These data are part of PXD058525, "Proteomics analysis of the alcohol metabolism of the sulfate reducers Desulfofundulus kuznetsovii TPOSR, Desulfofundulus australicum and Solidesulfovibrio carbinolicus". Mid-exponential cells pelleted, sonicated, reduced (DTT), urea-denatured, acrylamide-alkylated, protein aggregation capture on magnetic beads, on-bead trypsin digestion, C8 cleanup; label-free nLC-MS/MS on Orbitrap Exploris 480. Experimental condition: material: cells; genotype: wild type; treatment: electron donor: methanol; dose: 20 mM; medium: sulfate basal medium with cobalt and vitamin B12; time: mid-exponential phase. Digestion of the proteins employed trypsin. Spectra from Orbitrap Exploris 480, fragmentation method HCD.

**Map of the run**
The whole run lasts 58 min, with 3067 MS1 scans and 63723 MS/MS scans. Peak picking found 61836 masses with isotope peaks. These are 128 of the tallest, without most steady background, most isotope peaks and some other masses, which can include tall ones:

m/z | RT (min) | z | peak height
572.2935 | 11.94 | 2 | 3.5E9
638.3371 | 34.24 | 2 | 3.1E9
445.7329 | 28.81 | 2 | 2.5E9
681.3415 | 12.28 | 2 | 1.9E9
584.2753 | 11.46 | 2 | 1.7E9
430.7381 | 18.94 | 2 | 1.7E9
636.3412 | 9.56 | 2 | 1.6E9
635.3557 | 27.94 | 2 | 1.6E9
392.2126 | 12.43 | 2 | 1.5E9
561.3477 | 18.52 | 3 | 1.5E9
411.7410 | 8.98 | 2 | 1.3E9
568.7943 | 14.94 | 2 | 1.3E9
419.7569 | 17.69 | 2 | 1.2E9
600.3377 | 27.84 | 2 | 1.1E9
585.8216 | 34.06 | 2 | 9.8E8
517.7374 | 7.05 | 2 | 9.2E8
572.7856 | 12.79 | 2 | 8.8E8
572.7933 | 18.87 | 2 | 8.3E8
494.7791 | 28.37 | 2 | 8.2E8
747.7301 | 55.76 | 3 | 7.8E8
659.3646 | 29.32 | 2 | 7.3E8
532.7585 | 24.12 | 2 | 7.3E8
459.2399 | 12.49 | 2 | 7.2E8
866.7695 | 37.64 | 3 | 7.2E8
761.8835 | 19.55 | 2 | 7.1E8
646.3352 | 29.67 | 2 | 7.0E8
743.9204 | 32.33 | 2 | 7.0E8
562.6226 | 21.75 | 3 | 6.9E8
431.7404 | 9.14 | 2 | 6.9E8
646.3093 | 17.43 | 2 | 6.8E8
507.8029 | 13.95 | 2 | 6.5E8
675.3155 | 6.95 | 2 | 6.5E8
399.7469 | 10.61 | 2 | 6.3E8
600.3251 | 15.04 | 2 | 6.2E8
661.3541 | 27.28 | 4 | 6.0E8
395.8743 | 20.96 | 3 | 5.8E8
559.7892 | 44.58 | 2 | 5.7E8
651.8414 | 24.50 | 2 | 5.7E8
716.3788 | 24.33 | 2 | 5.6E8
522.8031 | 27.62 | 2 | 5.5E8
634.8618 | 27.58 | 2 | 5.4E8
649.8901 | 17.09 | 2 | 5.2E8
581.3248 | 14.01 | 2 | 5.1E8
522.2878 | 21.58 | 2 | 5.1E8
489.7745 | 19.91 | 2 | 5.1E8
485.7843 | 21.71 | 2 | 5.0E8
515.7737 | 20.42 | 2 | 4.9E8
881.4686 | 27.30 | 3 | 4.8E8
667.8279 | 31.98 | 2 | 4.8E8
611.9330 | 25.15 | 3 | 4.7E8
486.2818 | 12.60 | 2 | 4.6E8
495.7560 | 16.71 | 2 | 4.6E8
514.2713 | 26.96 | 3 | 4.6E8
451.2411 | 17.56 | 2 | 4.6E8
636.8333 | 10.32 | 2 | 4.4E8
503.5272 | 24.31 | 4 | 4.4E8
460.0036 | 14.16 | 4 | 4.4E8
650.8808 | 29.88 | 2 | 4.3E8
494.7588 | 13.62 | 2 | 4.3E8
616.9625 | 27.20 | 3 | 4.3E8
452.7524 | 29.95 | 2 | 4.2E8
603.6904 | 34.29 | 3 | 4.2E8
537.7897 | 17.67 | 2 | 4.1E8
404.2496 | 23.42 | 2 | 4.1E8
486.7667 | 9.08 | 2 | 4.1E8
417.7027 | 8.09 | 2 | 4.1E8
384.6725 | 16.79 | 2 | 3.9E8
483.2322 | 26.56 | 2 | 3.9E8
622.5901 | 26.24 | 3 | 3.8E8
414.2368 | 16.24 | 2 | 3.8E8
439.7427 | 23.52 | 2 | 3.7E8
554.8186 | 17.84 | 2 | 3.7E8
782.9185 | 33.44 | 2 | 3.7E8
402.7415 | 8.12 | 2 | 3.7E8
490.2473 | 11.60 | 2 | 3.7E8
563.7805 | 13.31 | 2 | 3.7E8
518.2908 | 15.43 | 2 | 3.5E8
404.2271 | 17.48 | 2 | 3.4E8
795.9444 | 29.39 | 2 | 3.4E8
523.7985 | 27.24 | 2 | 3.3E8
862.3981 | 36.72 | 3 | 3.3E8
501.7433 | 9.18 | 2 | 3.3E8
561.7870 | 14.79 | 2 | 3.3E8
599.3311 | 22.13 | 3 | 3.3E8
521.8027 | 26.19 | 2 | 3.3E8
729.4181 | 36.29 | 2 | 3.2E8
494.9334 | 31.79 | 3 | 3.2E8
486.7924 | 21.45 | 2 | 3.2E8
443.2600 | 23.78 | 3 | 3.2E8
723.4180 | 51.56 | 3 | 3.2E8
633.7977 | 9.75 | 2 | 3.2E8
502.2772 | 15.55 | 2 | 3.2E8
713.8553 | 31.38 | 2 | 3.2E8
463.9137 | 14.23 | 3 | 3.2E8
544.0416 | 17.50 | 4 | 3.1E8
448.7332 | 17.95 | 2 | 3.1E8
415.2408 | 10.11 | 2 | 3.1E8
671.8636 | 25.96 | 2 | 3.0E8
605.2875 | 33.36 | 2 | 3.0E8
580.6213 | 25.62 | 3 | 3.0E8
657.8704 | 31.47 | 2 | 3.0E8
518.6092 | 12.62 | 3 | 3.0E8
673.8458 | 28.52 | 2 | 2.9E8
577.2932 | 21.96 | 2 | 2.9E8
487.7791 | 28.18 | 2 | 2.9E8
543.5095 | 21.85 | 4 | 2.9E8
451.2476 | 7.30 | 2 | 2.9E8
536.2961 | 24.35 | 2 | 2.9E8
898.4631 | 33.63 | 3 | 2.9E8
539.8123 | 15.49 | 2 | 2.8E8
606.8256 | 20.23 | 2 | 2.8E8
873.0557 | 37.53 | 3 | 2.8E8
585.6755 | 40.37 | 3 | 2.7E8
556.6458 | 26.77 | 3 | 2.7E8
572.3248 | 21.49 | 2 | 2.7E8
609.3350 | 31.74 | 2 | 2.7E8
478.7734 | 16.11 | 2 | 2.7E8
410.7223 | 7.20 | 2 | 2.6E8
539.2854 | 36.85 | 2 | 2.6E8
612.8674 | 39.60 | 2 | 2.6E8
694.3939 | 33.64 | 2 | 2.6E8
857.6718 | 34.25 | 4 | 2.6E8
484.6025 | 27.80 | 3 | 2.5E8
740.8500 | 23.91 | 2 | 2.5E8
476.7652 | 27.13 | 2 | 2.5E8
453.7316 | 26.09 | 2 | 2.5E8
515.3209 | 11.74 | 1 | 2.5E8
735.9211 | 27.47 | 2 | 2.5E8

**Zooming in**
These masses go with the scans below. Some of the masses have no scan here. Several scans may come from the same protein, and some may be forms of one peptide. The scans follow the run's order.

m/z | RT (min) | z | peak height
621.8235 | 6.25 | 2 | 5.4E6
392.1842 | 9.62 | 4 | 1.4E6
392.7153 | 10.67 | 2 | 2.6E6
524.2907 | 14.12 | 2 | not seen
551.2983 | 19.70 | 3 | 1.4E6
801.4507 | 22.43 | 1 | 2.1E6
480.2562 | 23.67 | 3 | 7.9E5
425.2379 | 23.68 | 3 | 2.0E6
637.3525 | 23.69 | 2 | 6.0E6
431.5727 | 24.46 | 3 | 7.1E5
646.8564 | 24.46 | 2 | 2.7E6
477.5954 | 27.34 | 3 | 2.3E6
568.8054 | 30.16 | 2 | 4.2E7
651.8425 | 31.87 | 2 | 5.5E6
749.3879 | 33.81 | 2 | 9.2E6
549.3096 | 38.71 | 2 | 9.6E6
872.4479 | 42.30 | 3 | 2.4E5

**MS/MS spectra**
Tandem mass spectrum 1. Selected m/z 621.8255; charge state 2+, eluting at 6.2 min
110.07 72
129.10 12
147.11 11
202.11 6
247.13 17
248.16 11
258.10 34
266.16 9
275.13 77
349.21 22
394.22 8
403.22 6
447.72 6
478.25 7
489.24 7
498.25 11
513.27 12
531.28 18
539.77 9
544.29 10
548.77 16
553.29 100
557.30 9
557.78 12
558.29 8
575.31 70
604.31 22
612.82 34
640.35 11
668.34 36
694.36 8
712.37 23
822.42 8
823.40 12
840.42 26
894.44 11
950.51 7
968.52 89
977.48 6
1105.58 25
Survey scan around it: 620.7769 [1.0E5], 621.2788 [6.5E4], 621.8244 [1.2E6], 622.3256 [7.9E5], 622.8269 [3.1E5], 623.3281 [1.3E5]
Top hit: HHKQHPETTK
P(correct): 99%
Not ruled out: none
From: ABC transporter substrate-binding protein (C3Y92_02800, A0A4P6HIK5, Solidesulfovibrio carbinolicus)
Peak annotations: y1+ (147.11), y2+ (248.16), y3+ (349.21), y4+ (478.25), y5+ (575.31), y6+ (712.37), y7+ (840.42), y8+ (968.52), y9+ (1105.58), y9++ (553.29), b2+ (275.13), b3+ (403.22), b4+ (531.28), b5+ (668.34), b7+ (894.44), b7++ (447.72), b8++ (498.25), b9++ (548.77), y1-H2O+ (129.10), y5-H2O+ (557.30), y5-NH3+ (558.29), y6-H2O+ (694.36), y7-H2O+ (822.42), y7-NH3+ (823.40), y8-H2O+ (950.51), y9-H2O++ (544.29), b4-H2O+ (513.27), b8-H2O+ (977.48), b8-H2O++ (489.24), b9-H2O++ (539.77), a2+ (247.13), a5+ (640.35), p-H2O++ (612.82), int(HK) (266.16), int(HKQ) (394.22), imm(H) (110.07)

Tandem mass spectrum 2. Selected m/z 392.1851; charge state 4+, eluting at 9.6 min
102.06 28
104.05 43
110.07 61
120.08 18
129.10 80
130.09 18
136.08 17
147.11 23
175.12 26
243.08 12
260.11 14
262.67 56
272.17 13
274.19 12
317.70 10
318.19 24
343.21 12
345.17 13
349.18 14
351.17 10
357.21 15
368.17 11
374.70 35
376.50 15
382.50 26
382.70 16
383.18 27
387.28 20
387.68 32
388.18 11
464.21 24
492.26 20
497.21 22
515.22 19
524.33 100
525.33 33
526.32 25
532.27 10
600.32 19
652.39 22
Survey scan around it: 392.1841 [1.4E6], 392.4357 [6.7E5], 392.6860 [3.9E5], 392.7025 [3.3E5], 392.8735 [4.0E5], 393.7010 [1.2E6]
Top hit: no confident match

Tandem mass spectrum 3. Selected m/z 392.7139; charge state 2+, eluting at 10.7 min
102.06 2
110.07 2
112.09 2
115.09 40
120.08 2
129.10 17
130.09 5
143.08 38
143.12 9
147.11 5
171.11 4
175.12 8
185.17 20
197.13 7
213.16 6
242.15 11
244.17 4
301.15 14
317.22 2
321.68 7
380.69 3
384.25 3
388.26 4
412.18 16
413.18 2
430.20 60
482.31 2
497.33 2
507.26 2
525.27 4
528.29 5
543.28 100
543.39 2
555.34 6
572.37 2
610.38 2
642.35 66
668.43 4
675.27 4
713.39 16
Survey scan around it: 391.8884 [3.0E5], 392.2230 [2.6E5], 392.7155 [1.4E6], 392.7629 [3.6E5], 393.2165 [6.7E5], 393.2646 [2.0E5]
Top hit: AADPPVSK
P(correct): 25%
Not ruled out: anything else [75%]
From: Putative amidase domain-containing protein (SAMN02745219_02320, A0A1M6IH87, Desulfofundulus thermosubterraneus), if the peptide is right
Peak annotations: y1+ (147.11), y6+ (642.35), y6++ (321.68), y7+ (713.39), b2+ (143.08), y1-H2O+ (129.10), y1-NH3+ (130.09), a2+ (115.09)

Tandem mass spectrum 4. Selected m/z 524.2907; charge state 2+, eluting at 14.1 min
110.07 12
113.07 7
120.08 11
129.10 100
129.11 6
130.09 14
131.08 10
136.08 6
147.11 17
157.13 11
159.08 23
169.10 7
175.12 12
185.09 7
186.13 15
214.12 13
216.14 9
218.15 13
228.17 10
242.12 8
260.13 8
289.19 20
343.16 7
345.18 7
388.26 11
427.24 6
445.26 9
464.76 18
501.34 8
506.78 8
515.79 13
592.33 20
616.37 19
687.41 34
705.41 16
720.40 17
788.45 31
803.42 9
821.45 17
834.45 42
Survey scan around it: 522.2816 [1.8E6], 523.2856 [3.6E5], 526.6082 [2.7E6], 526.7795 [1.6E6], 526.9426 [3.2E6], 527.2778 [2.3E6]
Top hit: TGTTADIVAAK
P(correct): 99%
Not ruled out: none
From: ABC transporter substrate-binding protein (C3Y92_02800, A0A4P6HIK5, Solidesulfovibrio carbinolicus)
Peak annotations: y1+ (147.11), y2+ (218.15), y3+ (289.19), y4+ (388.26), y5+ (501.34), y6+ (616.37), y7+ (687.41), y8+ (788.45), y9++ (445.26), b2+ (159.08), b3+ (260.13), y1-H2O+ (129.10), y1-NH3+ (130.09), y10-H2O++ (464.76), b3-H2O+ (242.12), b4-H2O+ (343.16), a2+ (131.08)

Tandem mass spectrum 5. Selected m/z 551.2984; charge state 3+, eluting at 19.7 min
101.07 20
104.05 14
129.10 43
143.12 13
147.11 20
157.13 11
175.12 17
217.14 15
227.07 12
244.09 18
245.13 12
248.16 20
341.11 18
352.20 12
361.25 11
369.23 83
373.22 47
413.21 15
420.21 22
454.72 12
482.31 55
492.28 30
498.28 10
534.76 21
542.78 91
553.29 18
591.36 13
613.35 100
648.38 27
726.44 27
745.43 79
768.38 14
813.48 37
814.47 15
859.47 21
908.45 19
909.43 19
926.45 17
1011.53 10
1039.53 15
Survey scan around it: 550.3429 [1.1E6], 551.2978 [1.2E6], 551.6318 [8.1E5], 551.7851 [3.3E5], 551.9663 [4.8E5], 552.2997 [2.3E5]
Top hit: GRNPQTNASIMLPPR
P(correct): 99%
Not ruled out: none
From: Integration host factor subunit alpha (C3Y92_00740, A0A4P6HFG9, Solidesulfovibrio carbinolicus)
Peak annotations: y1+ (175.12), y3+ (369.23), y4+ (482.31), y5+ (613.35), y6+ (726.44), y7+ (813.48), b5+ (553.29), b7+ (768.38), b8++ (420.21), b9+ (926.45), b10+ (1039.53), y3-NH3+ (352.20), b9-H2O++ (454.72), int(IM-CO) (217.14), int(IM) (245.13), imm(Q) (101.07), imm(M) (104.05)

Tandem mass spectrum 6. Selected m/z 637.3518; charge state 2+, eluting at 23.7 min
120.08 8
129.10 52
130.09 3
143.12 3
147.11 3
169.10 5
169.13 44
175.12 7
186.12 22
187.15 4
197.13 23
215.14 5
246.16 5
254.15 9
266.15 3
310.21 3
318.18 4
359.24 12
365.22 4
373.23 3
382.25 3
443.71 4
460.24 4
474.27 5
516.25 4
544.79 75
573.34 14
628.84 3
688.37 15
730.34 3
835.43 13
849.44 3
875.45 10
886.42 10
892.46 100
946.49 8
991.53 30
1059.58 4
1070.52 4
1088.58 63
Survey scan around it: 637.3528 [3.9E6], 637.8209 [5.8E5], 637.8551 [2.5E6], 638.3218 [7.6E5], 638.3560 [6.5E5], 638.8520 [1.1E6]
Top hit: GKPVGFDVDIAR
P(correct): 99%
Not ruled out: none
From: ABC transporter substrate-binding protein (C3Y92_02800, A0A4P6HIK5, Solidesulfovibrio carbinolicus)
Peak annotations: y1+ (175.12), y2+ (246.16), y3+ (359.24), y4+ (474.27), y5+ (573.34), y6+ (688.37), y7+ (835.43), y8+ (892.46), y9+ (991.53), y10+ (1088.58), y10++ (544.79), b2+ (186.12), b4+ (382.25), b2-NH3+ (169.10), b3-NH3+ (266.15), b4-NH3+ (365.22), p-NH3++ (628.84), int(PV-CO) (169.13), int(PV) (197.13), int(PVG) (254.15), int(PVGFD) (516.25), imm(F) (120.08)

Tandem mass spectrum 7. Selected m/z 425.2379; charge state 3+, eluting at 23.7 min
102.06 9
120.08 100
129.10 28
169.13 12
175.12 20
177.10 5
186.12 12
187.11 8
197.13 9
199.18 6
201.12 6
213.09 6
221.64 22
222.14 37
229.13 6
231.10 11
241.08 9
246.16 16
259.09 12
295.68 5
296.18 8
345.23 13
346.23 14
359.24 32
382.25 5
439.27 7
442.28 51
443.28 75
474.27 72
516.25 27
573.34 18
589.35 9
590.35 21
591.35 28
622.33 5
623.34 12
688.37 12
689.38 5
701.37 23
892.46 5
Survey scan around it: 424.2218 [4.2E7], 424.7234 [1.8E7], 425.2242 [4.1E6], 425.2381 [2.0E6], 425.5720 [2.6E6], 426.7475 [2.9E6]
Same neutral mass as scan 6, at another charge and at about the same time. Shared peaks include scan 6's b4+, y1+, y2+, y3+, y4+, y5+, y6+ and y8+.
Top hit: GKPVGFDVDIAR
P(correct): 99%
Not ruled out: none
From: ABC transporter substrate-binding protein (C3Y92_02800, A0A4P6HIK5, Solidesulfovibrio carbinolicus)
Peak annotations: y1+ (175.12), y2+ (246.16), y3+ (359.24), y4+ (474.27), y5+ (573.34), y6+ (688.37), y8+ (892.46), b2+ (186.12), b4+ (382.25), b5+ (439.27), b7+ (701.37), y2-NH3+ (229.13), int(PV-CO) (169.13), int(PV) (197.13), int(PVGFD) (516.25), imm(F) (120.08)

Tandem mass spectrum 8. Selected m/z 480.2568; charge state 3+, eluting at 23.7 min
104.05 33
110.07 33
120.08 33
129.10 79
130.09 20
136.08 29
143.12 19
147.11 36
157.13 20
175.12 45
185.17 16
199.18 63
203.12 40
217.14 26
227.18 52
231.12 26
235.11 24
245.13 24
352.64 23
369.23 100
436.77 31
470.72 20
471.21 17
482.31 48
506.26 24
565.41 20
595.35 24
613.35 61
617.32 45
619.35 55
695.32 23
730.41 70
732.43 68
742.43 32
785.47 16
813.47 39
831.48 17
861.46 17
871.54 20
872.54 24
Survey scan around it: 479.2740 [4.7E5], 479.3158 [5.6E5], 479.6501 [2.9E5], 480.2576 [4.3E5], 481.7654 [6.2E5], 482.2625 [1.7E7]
Compared with scan 5, this peptide measures about 213.12 Da lighter. Shared peaks include scan 5's y1+, y3+, y4+, y5+ and y7+.
Top hit: NPQTNASIMLPPR
P(correct): 90%
Not ruled out: none
From: Integration host factor subunit alpha (C3Y92_00740, A0A4P6HFG9, Solidesulfovibrio carbinolicus)
Peak annotations: y1+ (175.12), y3+ (369.23), y4+ (482.31), y5+ (613.35), y7+ (813.47), b7-H2O+ (695.32), imm(M) (104.05)

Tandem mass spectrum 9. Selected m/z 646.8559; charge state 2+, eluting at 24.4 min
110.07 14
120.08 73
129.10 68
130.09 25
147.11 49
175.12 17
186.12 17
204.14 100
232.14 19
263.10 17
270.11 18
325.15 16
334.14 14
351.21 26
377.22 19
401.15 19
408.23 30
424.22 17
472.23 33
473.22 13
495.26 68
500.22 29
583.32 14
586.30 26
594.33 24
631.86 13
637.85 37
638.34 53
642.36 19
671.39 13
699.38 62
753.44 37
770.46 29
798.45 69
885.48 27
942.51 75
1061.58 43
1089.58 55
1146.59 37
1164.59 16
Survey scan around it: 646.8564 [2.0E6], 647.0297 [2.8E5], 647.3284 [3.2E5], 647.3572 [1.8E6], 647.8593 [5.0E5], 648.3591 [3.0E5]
Top hit: RDNSLLVSGFGK
P(correct): 99%
Not ruled out: none
From: Integration host factor subunit alpha (C3Y92_00740, A0A4P6HFG9, Solidesulfovibrio carbinolicus)
Peak annotations: y1+ (147.11), y2+ (204.14), y3+ (351.21), y4+ (408.23), y5+ (495.26), y6+ (594.33), b5+ (586.30), b6+ (699.38), b7+ (798.45), b8+ (885.48), b9+ (942.51), b10+ (1089.58), b11+ (1146.59), y1-H2O+ (129.10), y1-NH3+ (130.09), y2-H2O+ (186.12), a6+ (671.39), a7+ (770.46), a10+ (1061.58), p-H2O++ (637.85), p-NH3++ (638.34), imm(F) (120.08)

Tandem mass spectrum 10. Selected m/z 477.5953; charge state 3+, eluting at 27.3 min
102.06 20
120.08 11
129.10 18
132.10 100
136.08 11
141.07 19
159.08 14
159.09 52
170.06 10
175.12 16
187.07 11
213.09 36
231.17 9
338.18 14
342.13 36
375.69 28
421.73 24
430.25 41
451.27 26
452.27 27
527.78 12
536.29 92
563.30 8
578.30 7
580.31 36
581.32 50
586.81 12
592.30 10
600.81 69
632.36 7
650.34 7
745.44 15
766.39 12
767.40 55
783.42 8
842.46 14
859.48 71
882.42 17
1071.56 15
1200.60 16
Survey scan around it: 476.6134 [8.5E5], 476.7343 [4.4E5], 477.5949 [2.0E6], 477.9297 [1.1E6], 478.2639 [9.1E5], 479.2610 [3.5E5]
Top hit: KFRAELNPDEVL
P(correct): 99%
Not ruled out: none
From: Integration host factor subunit alpha (C3Y92_00740, A0A4P6HFG9, Solidesulfovibrio carbinolicus)
Peak annotations: y1+ (132.10), y2+ (231.17), y10++ (578.30), b5+ (632.36), b6+ (745.44), b7+ (859.48), b7++ (430.25), b9+ (1071.56), b9++ (536.29), b10+ (1200.60), b10++ (600.81), b11++ (650.34), b7-NH3+ (842.46), b7-NH3++ (421.73), b9-NH3++ (527.78), b10-NH3++ (592.30), int(PD) (213.09), int(PDE) (342.13), imm(E) (102.06), imm(F) (120.08)

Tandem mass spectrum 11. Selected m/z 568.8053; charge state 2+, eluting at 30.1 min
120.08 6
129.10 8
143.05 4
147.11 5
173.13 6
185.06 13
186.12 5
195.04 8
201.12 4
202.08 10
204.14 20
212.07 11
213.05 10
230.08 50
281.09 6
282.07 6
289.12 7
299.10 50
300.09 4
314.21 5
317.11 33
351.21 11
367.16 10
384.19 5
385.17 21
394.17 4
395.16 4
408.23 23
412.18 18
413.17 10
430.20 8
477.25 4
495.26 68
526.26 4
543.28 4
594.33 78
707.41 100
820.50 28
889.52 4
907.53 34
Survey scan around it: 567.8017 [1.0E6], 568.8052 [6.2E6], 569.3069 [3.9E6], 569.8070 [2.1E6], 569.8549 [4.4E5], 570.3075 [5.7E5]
Compared with scan 9, the neutral mass is about 156.10 Da lighter. Shared peaks include that scan's y1+, y2+, y3+, y4+, y5+ and y6+. Moved by the same mass: that scan's b5+ to 430.20 (b4+ here), b6+ to 543.28 (b5+ here).
Top hit: DNSLLVSGFGK
P(correct): 99%
Not ruled out: none
From: Integration host factor subunit alpha (C3Y92_00740, A0A4P6HFG9, Solidesulfovibrio carbinolicus)
Peak annotations: y1+ (147.11), y2+ (204.14), y3+ (351.21), y4+ (408.23), y5+ (495.26), y6+ (594.33), y7+ (707.41), y8+ (820.50), y9+ (907.53), b2+ (230.08), b3+ (317.11), b4+ (430.20), b5+ (543.28), y1-H2O+ (129.10), y2-H2O+ (186.12), y9-H2O+ (889.52), b2-H2O+ (212.07), b2-NH3+ (213.05), b3-H2O+ (299.10), b4-H2O+ (412.18), b4-NH3+ (413.17), b5-NH3+ (526.26), a2+ (202.08), a3+ (289.12), int(SL-CO) (173.13), int(SL) (201.12), int(SLL) (314.21), imm(F) (120.08)

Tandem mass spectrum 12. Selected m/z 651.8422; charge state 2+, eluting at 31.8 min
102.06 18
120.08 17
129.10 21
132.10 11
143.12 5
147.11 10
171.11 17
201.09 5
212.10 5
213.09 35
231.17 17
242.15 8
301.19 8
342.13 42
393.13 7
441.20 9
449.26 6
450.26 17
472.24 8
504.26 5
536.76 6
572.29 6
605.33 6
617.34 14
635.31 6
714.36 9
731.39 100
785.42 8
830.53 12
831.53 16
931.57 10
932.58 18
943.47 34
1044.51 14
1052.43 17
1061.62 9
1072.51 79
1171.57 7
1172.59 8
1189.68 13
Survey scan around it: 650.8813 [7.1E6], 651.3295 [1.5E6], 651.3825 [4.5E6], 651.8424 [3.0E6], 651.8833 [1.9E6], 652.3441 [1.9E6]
Relative to scan 10, this peptide measures about 128.09 Da lighter. Recurring here: scan 10's y1+ and y2+. Shifted by that mass, divided by the ion's charge: that scan's b5+ to 504.26 (b4+ here), b6+ to 617.34 (b5+ here), b7+ to 731.39 (b6+ here), b9+ to 943.47 (b8+ here), b9++ to 472.24 (b8++ here).
Top hit: FRAELNPDEVL
P(correct): 99%
Not ruled out: none
From: Integration host factor subunit alpha (C3Y92_00740, A0A4P6HFG9, Solidesulfovibrio carbinolicus)
Peak annotations: y1+ (132.10), y2+ (231.17), y5+ (572.29), b4+ (504.26), b5+ (617.34), b6+ (731.39), b8+ (943.47), b8++ (472.24), b9+ (1072.51), b9++ (536.76), b10+ (1171.57), b6-NH3+ (714.36), a9+ (1044.51), int(AE) (201.09), int(NP) (212.10), int(PD) (213.09), int(PDE) (342.13), int(PDEV) (441.20), imm(E) (102.06), imm(F) (120.08)

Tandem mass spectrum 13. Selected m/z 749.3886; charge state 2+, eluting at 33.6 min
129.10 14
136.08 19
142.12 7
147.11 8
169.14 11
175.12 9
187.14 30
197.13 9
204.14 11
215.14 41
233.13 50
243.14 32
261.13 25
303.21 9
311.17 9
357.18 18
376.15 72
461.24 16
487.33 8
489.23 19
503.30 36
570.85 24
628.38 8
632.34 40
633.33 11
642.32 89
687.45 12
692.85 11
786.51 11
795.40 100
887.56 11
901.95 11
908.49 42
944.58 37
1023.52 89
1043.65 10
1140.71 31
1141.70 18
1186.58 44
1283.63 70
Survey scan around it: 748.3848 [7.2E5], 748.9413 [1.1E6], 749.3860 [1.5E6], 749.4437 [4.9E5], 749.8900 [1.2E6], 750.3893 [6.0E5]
Top hit: ITPYDIYEGSALR
P(correct): 99%
Not ruled out: none
From: ABC transporter substrate-binding protein (C3Y92_02800, A0A4P6HIK5, Solidesulfovibrio carbinolicus)
Peak annotations: y1+ (175.12), y5+ (503.30), y6+ (632.34), y7+ (795.40), y8+ (908.49), y9+ (1023.52), y10+ (1186.58), y11+ (1283.63), y11++ (642.32), y12++ (692.85), b2+ (215.14), b2-H2O+ (197.13), a2+ (187.14), int(PY-CO) (233.13), int(PY) (261.13), int(PYD) (376.15), int(PYDI) (489.23), imm(Y) (136.08)

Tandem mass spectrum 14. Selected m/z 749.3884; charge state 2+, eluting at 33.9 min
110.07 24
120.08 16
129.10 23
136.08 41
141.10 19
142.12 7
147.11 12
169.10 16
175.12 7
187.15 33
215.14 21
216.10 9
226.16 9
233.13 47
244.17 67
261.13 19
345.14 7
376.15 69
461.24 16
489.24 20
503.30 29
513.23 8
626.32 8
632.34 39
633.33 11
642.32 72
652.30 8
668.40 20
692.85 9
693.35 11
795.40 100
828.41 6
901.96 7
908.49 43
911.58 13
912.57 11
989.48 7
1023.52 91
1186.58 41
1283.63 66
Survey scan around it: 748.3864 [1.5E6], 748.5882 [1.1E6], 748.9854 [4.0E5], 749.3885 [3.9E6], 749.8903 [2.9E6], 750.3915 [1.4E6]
The same precursor as scan 13 and at about the same time. Recurring here: that scan's y6+, y7+, y8+, y9+, y10+, y11+, y11++ and y12++.
Top hit: ITPYDIYEGSALR
P(correct): 99%
Not ruled out: none
From: ABC transporter substrate-binding protein (C3Y92_02800, A0A4P6HIK5, Solidesulfovibrio carbinolicus)
Peak annotations: y1+ (175.12), y5+ (503.30), y6+ (632.34), y7+ (795.40), y8+ (908.49), y9+ (1023.52), y10+ (1186.58), y11+ (1283.63), y11++ (642.32), y12++ (692.85), b2+ (215.14), a2+ (187.15), int(GSA) (216.10), int(PY-CO) (233.13), int(PY) (261.13), int(EGSA) (345.14), int(PYD) (376.15), int(PYDI) (489.24), int(PYDIY) (652.30), imm(Y) (136.08), y12++ M+1 (693.35)

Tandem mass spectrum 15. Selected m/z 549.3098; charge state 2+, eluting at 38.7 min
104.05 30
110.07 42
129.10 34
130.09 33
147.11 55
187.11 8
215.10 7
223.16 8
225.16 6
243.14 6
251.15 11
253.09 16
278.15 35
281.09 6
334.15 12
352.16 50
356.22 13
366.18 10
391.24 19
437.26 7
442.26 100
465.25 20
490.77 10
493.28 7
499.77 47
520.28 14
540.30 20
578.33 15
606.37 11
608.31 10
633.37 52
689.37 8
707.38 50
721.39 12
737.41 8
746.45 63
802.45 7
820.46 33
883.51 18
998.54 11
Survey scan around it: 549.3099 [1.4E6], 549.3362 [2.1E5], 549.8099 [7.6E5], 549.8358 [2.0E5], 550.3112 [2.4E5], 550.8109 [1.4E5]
Top hit: VDHLLELMK
P(correct): 99%
Not ruled out: none
From: Integration host factor subunit alpha (C3Y92_00740, A0A4P6HFG9, Solidesulfovibrio carbinolicus)
Peak annotations: y1+ (147.11), y2+ (278.15), y3+ (391.24), y4+ (520.28), y5+ (633.37), y6+ (746.45), y7+ (883.51), y7++ (442.26), y8+ (998.54), y8++ (499.77), b2+ (215.10), b3+ (352.16), b4+ (465.25), b5+ (578.33), b6+ (707.38), b7+ (820.46), y1-H2O+ (129.10), y1-NH3+ (130.09), y8-H2O++ (490.77), b3-H2O+ (334.15), b6-H2O+ (689.37), b7-H2O+ (802.45), a2+ (187.11), a4+ (437.26), p-H2O++ (540.30), int(HL-CO) (223.16), int(LE) (243.14), int(HL) (251.15), int(DH) (253.09), int(LLE) (356.22), int(DHL) (366.18), int(HLLE) (493.28), imm(M) (104.05), imm(H) (110.07)

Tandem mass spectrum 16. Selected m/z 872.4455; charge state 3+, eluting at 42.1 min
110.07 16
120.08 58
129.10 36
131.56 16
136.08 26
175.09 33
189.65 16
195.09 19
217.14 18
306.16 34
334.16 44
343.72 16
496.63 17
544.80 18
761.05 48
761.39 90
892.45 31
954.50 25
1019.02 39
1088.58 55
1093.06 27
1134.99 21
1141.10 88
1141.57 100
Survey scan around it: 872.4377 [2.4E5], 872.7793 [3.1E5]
Top hit: FWPFEYVDEKGKPVGFDVDIAR at M+1
P(correct): 60%
Not ruled out: anything else [40%]
From: ABC transporter substrate-binding protein (C3Y92_02800, A0A4P6HIK5, Solidesulfovibrio carbinolicus), if the peptide is right
Peak annotations: y8+ (892.45), y10+ (1088.58), y10++ (544.80), y17++ (954.50), y18++ (1019.02), y20++ (1141.10), y20+++ (761.05), b2+ (334.16), a2+ (306.16), imm(F) (120.08), imm(Y) (136.08), y20+++ M+1 (761.39)

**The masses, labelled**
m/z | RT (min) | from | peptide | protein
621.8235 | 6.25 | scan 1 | HHKQHPETTK | ABC transporter substrate-binding protein (A0A4P6HIK5)
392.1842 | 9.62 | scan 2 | not assigned | -
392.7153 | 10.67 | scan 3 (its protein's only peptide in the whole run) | AADPPVSK (only a guess) | Putative amidase domain-containing protein (A0A1M6IH87), if the peptide is right (rests on one peptide)
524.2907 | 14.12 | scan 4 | TGTTADIVAAK | ABC transporter substrate-binding protein (A0A4P6HIK5)
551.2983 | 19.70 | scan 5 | GRNPQTNASIMLPPR | Integration host factor subunit alpha (A0A4P6HFG9)
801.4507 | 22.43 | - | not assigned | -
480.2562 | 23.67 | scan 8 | NPQTNASIMLPPR | Integration host factor subunit alpha (A0A4P6HFG9)
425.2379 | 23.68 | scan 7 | GKPVGFDVDIAR | ABC transporter substrate-binding protein (A0A4P6HIK5)
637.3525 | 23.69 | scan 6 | GKPVGFDVDIAR | ABC transporter substrate-binding protein (A0A4P6HIK5)
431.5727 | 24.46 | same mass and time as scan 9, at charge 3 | RDNSLLVSGFGK | Integration host factor subunit alpha (A0A4P6HFG9)
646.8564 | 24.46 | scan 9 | RDNSLLVSGFGK | Integration host factor subunit alpha (A0A4P6HFG9)
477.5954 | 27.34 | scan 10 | KFRAELNPDEVL | Integration host factor subunit alpha (A0A4P6HFG9)
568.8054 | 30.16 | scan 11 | DNSLLVSGFGK | Integration host factor subunit alpha (A0A4P6HFG9)
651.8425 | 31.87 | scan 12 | FRAELNPDEVL | Integration host factor subunit alpha (A0A4P6HFG9)
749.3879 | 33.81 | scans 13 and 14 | ITPYDIYEGSALR | ABC transporter substrate-binding protein (A0A4P6HIK5)
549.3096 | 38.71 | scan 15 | VDHLLELMK | Integration host factor subunit alpha (A0A4P6HFG9)
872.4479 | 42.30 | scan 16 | FWPFEYVDEKGKPVGFDVDIAR at M+1 (uncertain) | ABC transporter substrate-binding protein (A0A4P6HIK5), if the peptide is right

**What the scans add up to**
- Scans 1, 4, 6, 7, 13 and 14: 4 peptides of ABC transporter substrate-binding protein (C3Y92_02800, A0A4P6HIK5, Solidesulfovibrio carbinolicus). These scans cover residues 25-37, 63-74, 160-170 and 208-217 of its 270 residues. Scan 16 may belong here too.
- Scans 5, 8, 9, 10, 11, 12 and 15: 7 peptides of Integration host factor subunit alpha (C3Y92_00740, A0A4P6HFG9, Solidesulfovibrio carbinolicus). These scans cover residues 30-38, 43-54, 65-79 and 89-100 of its 100 residues.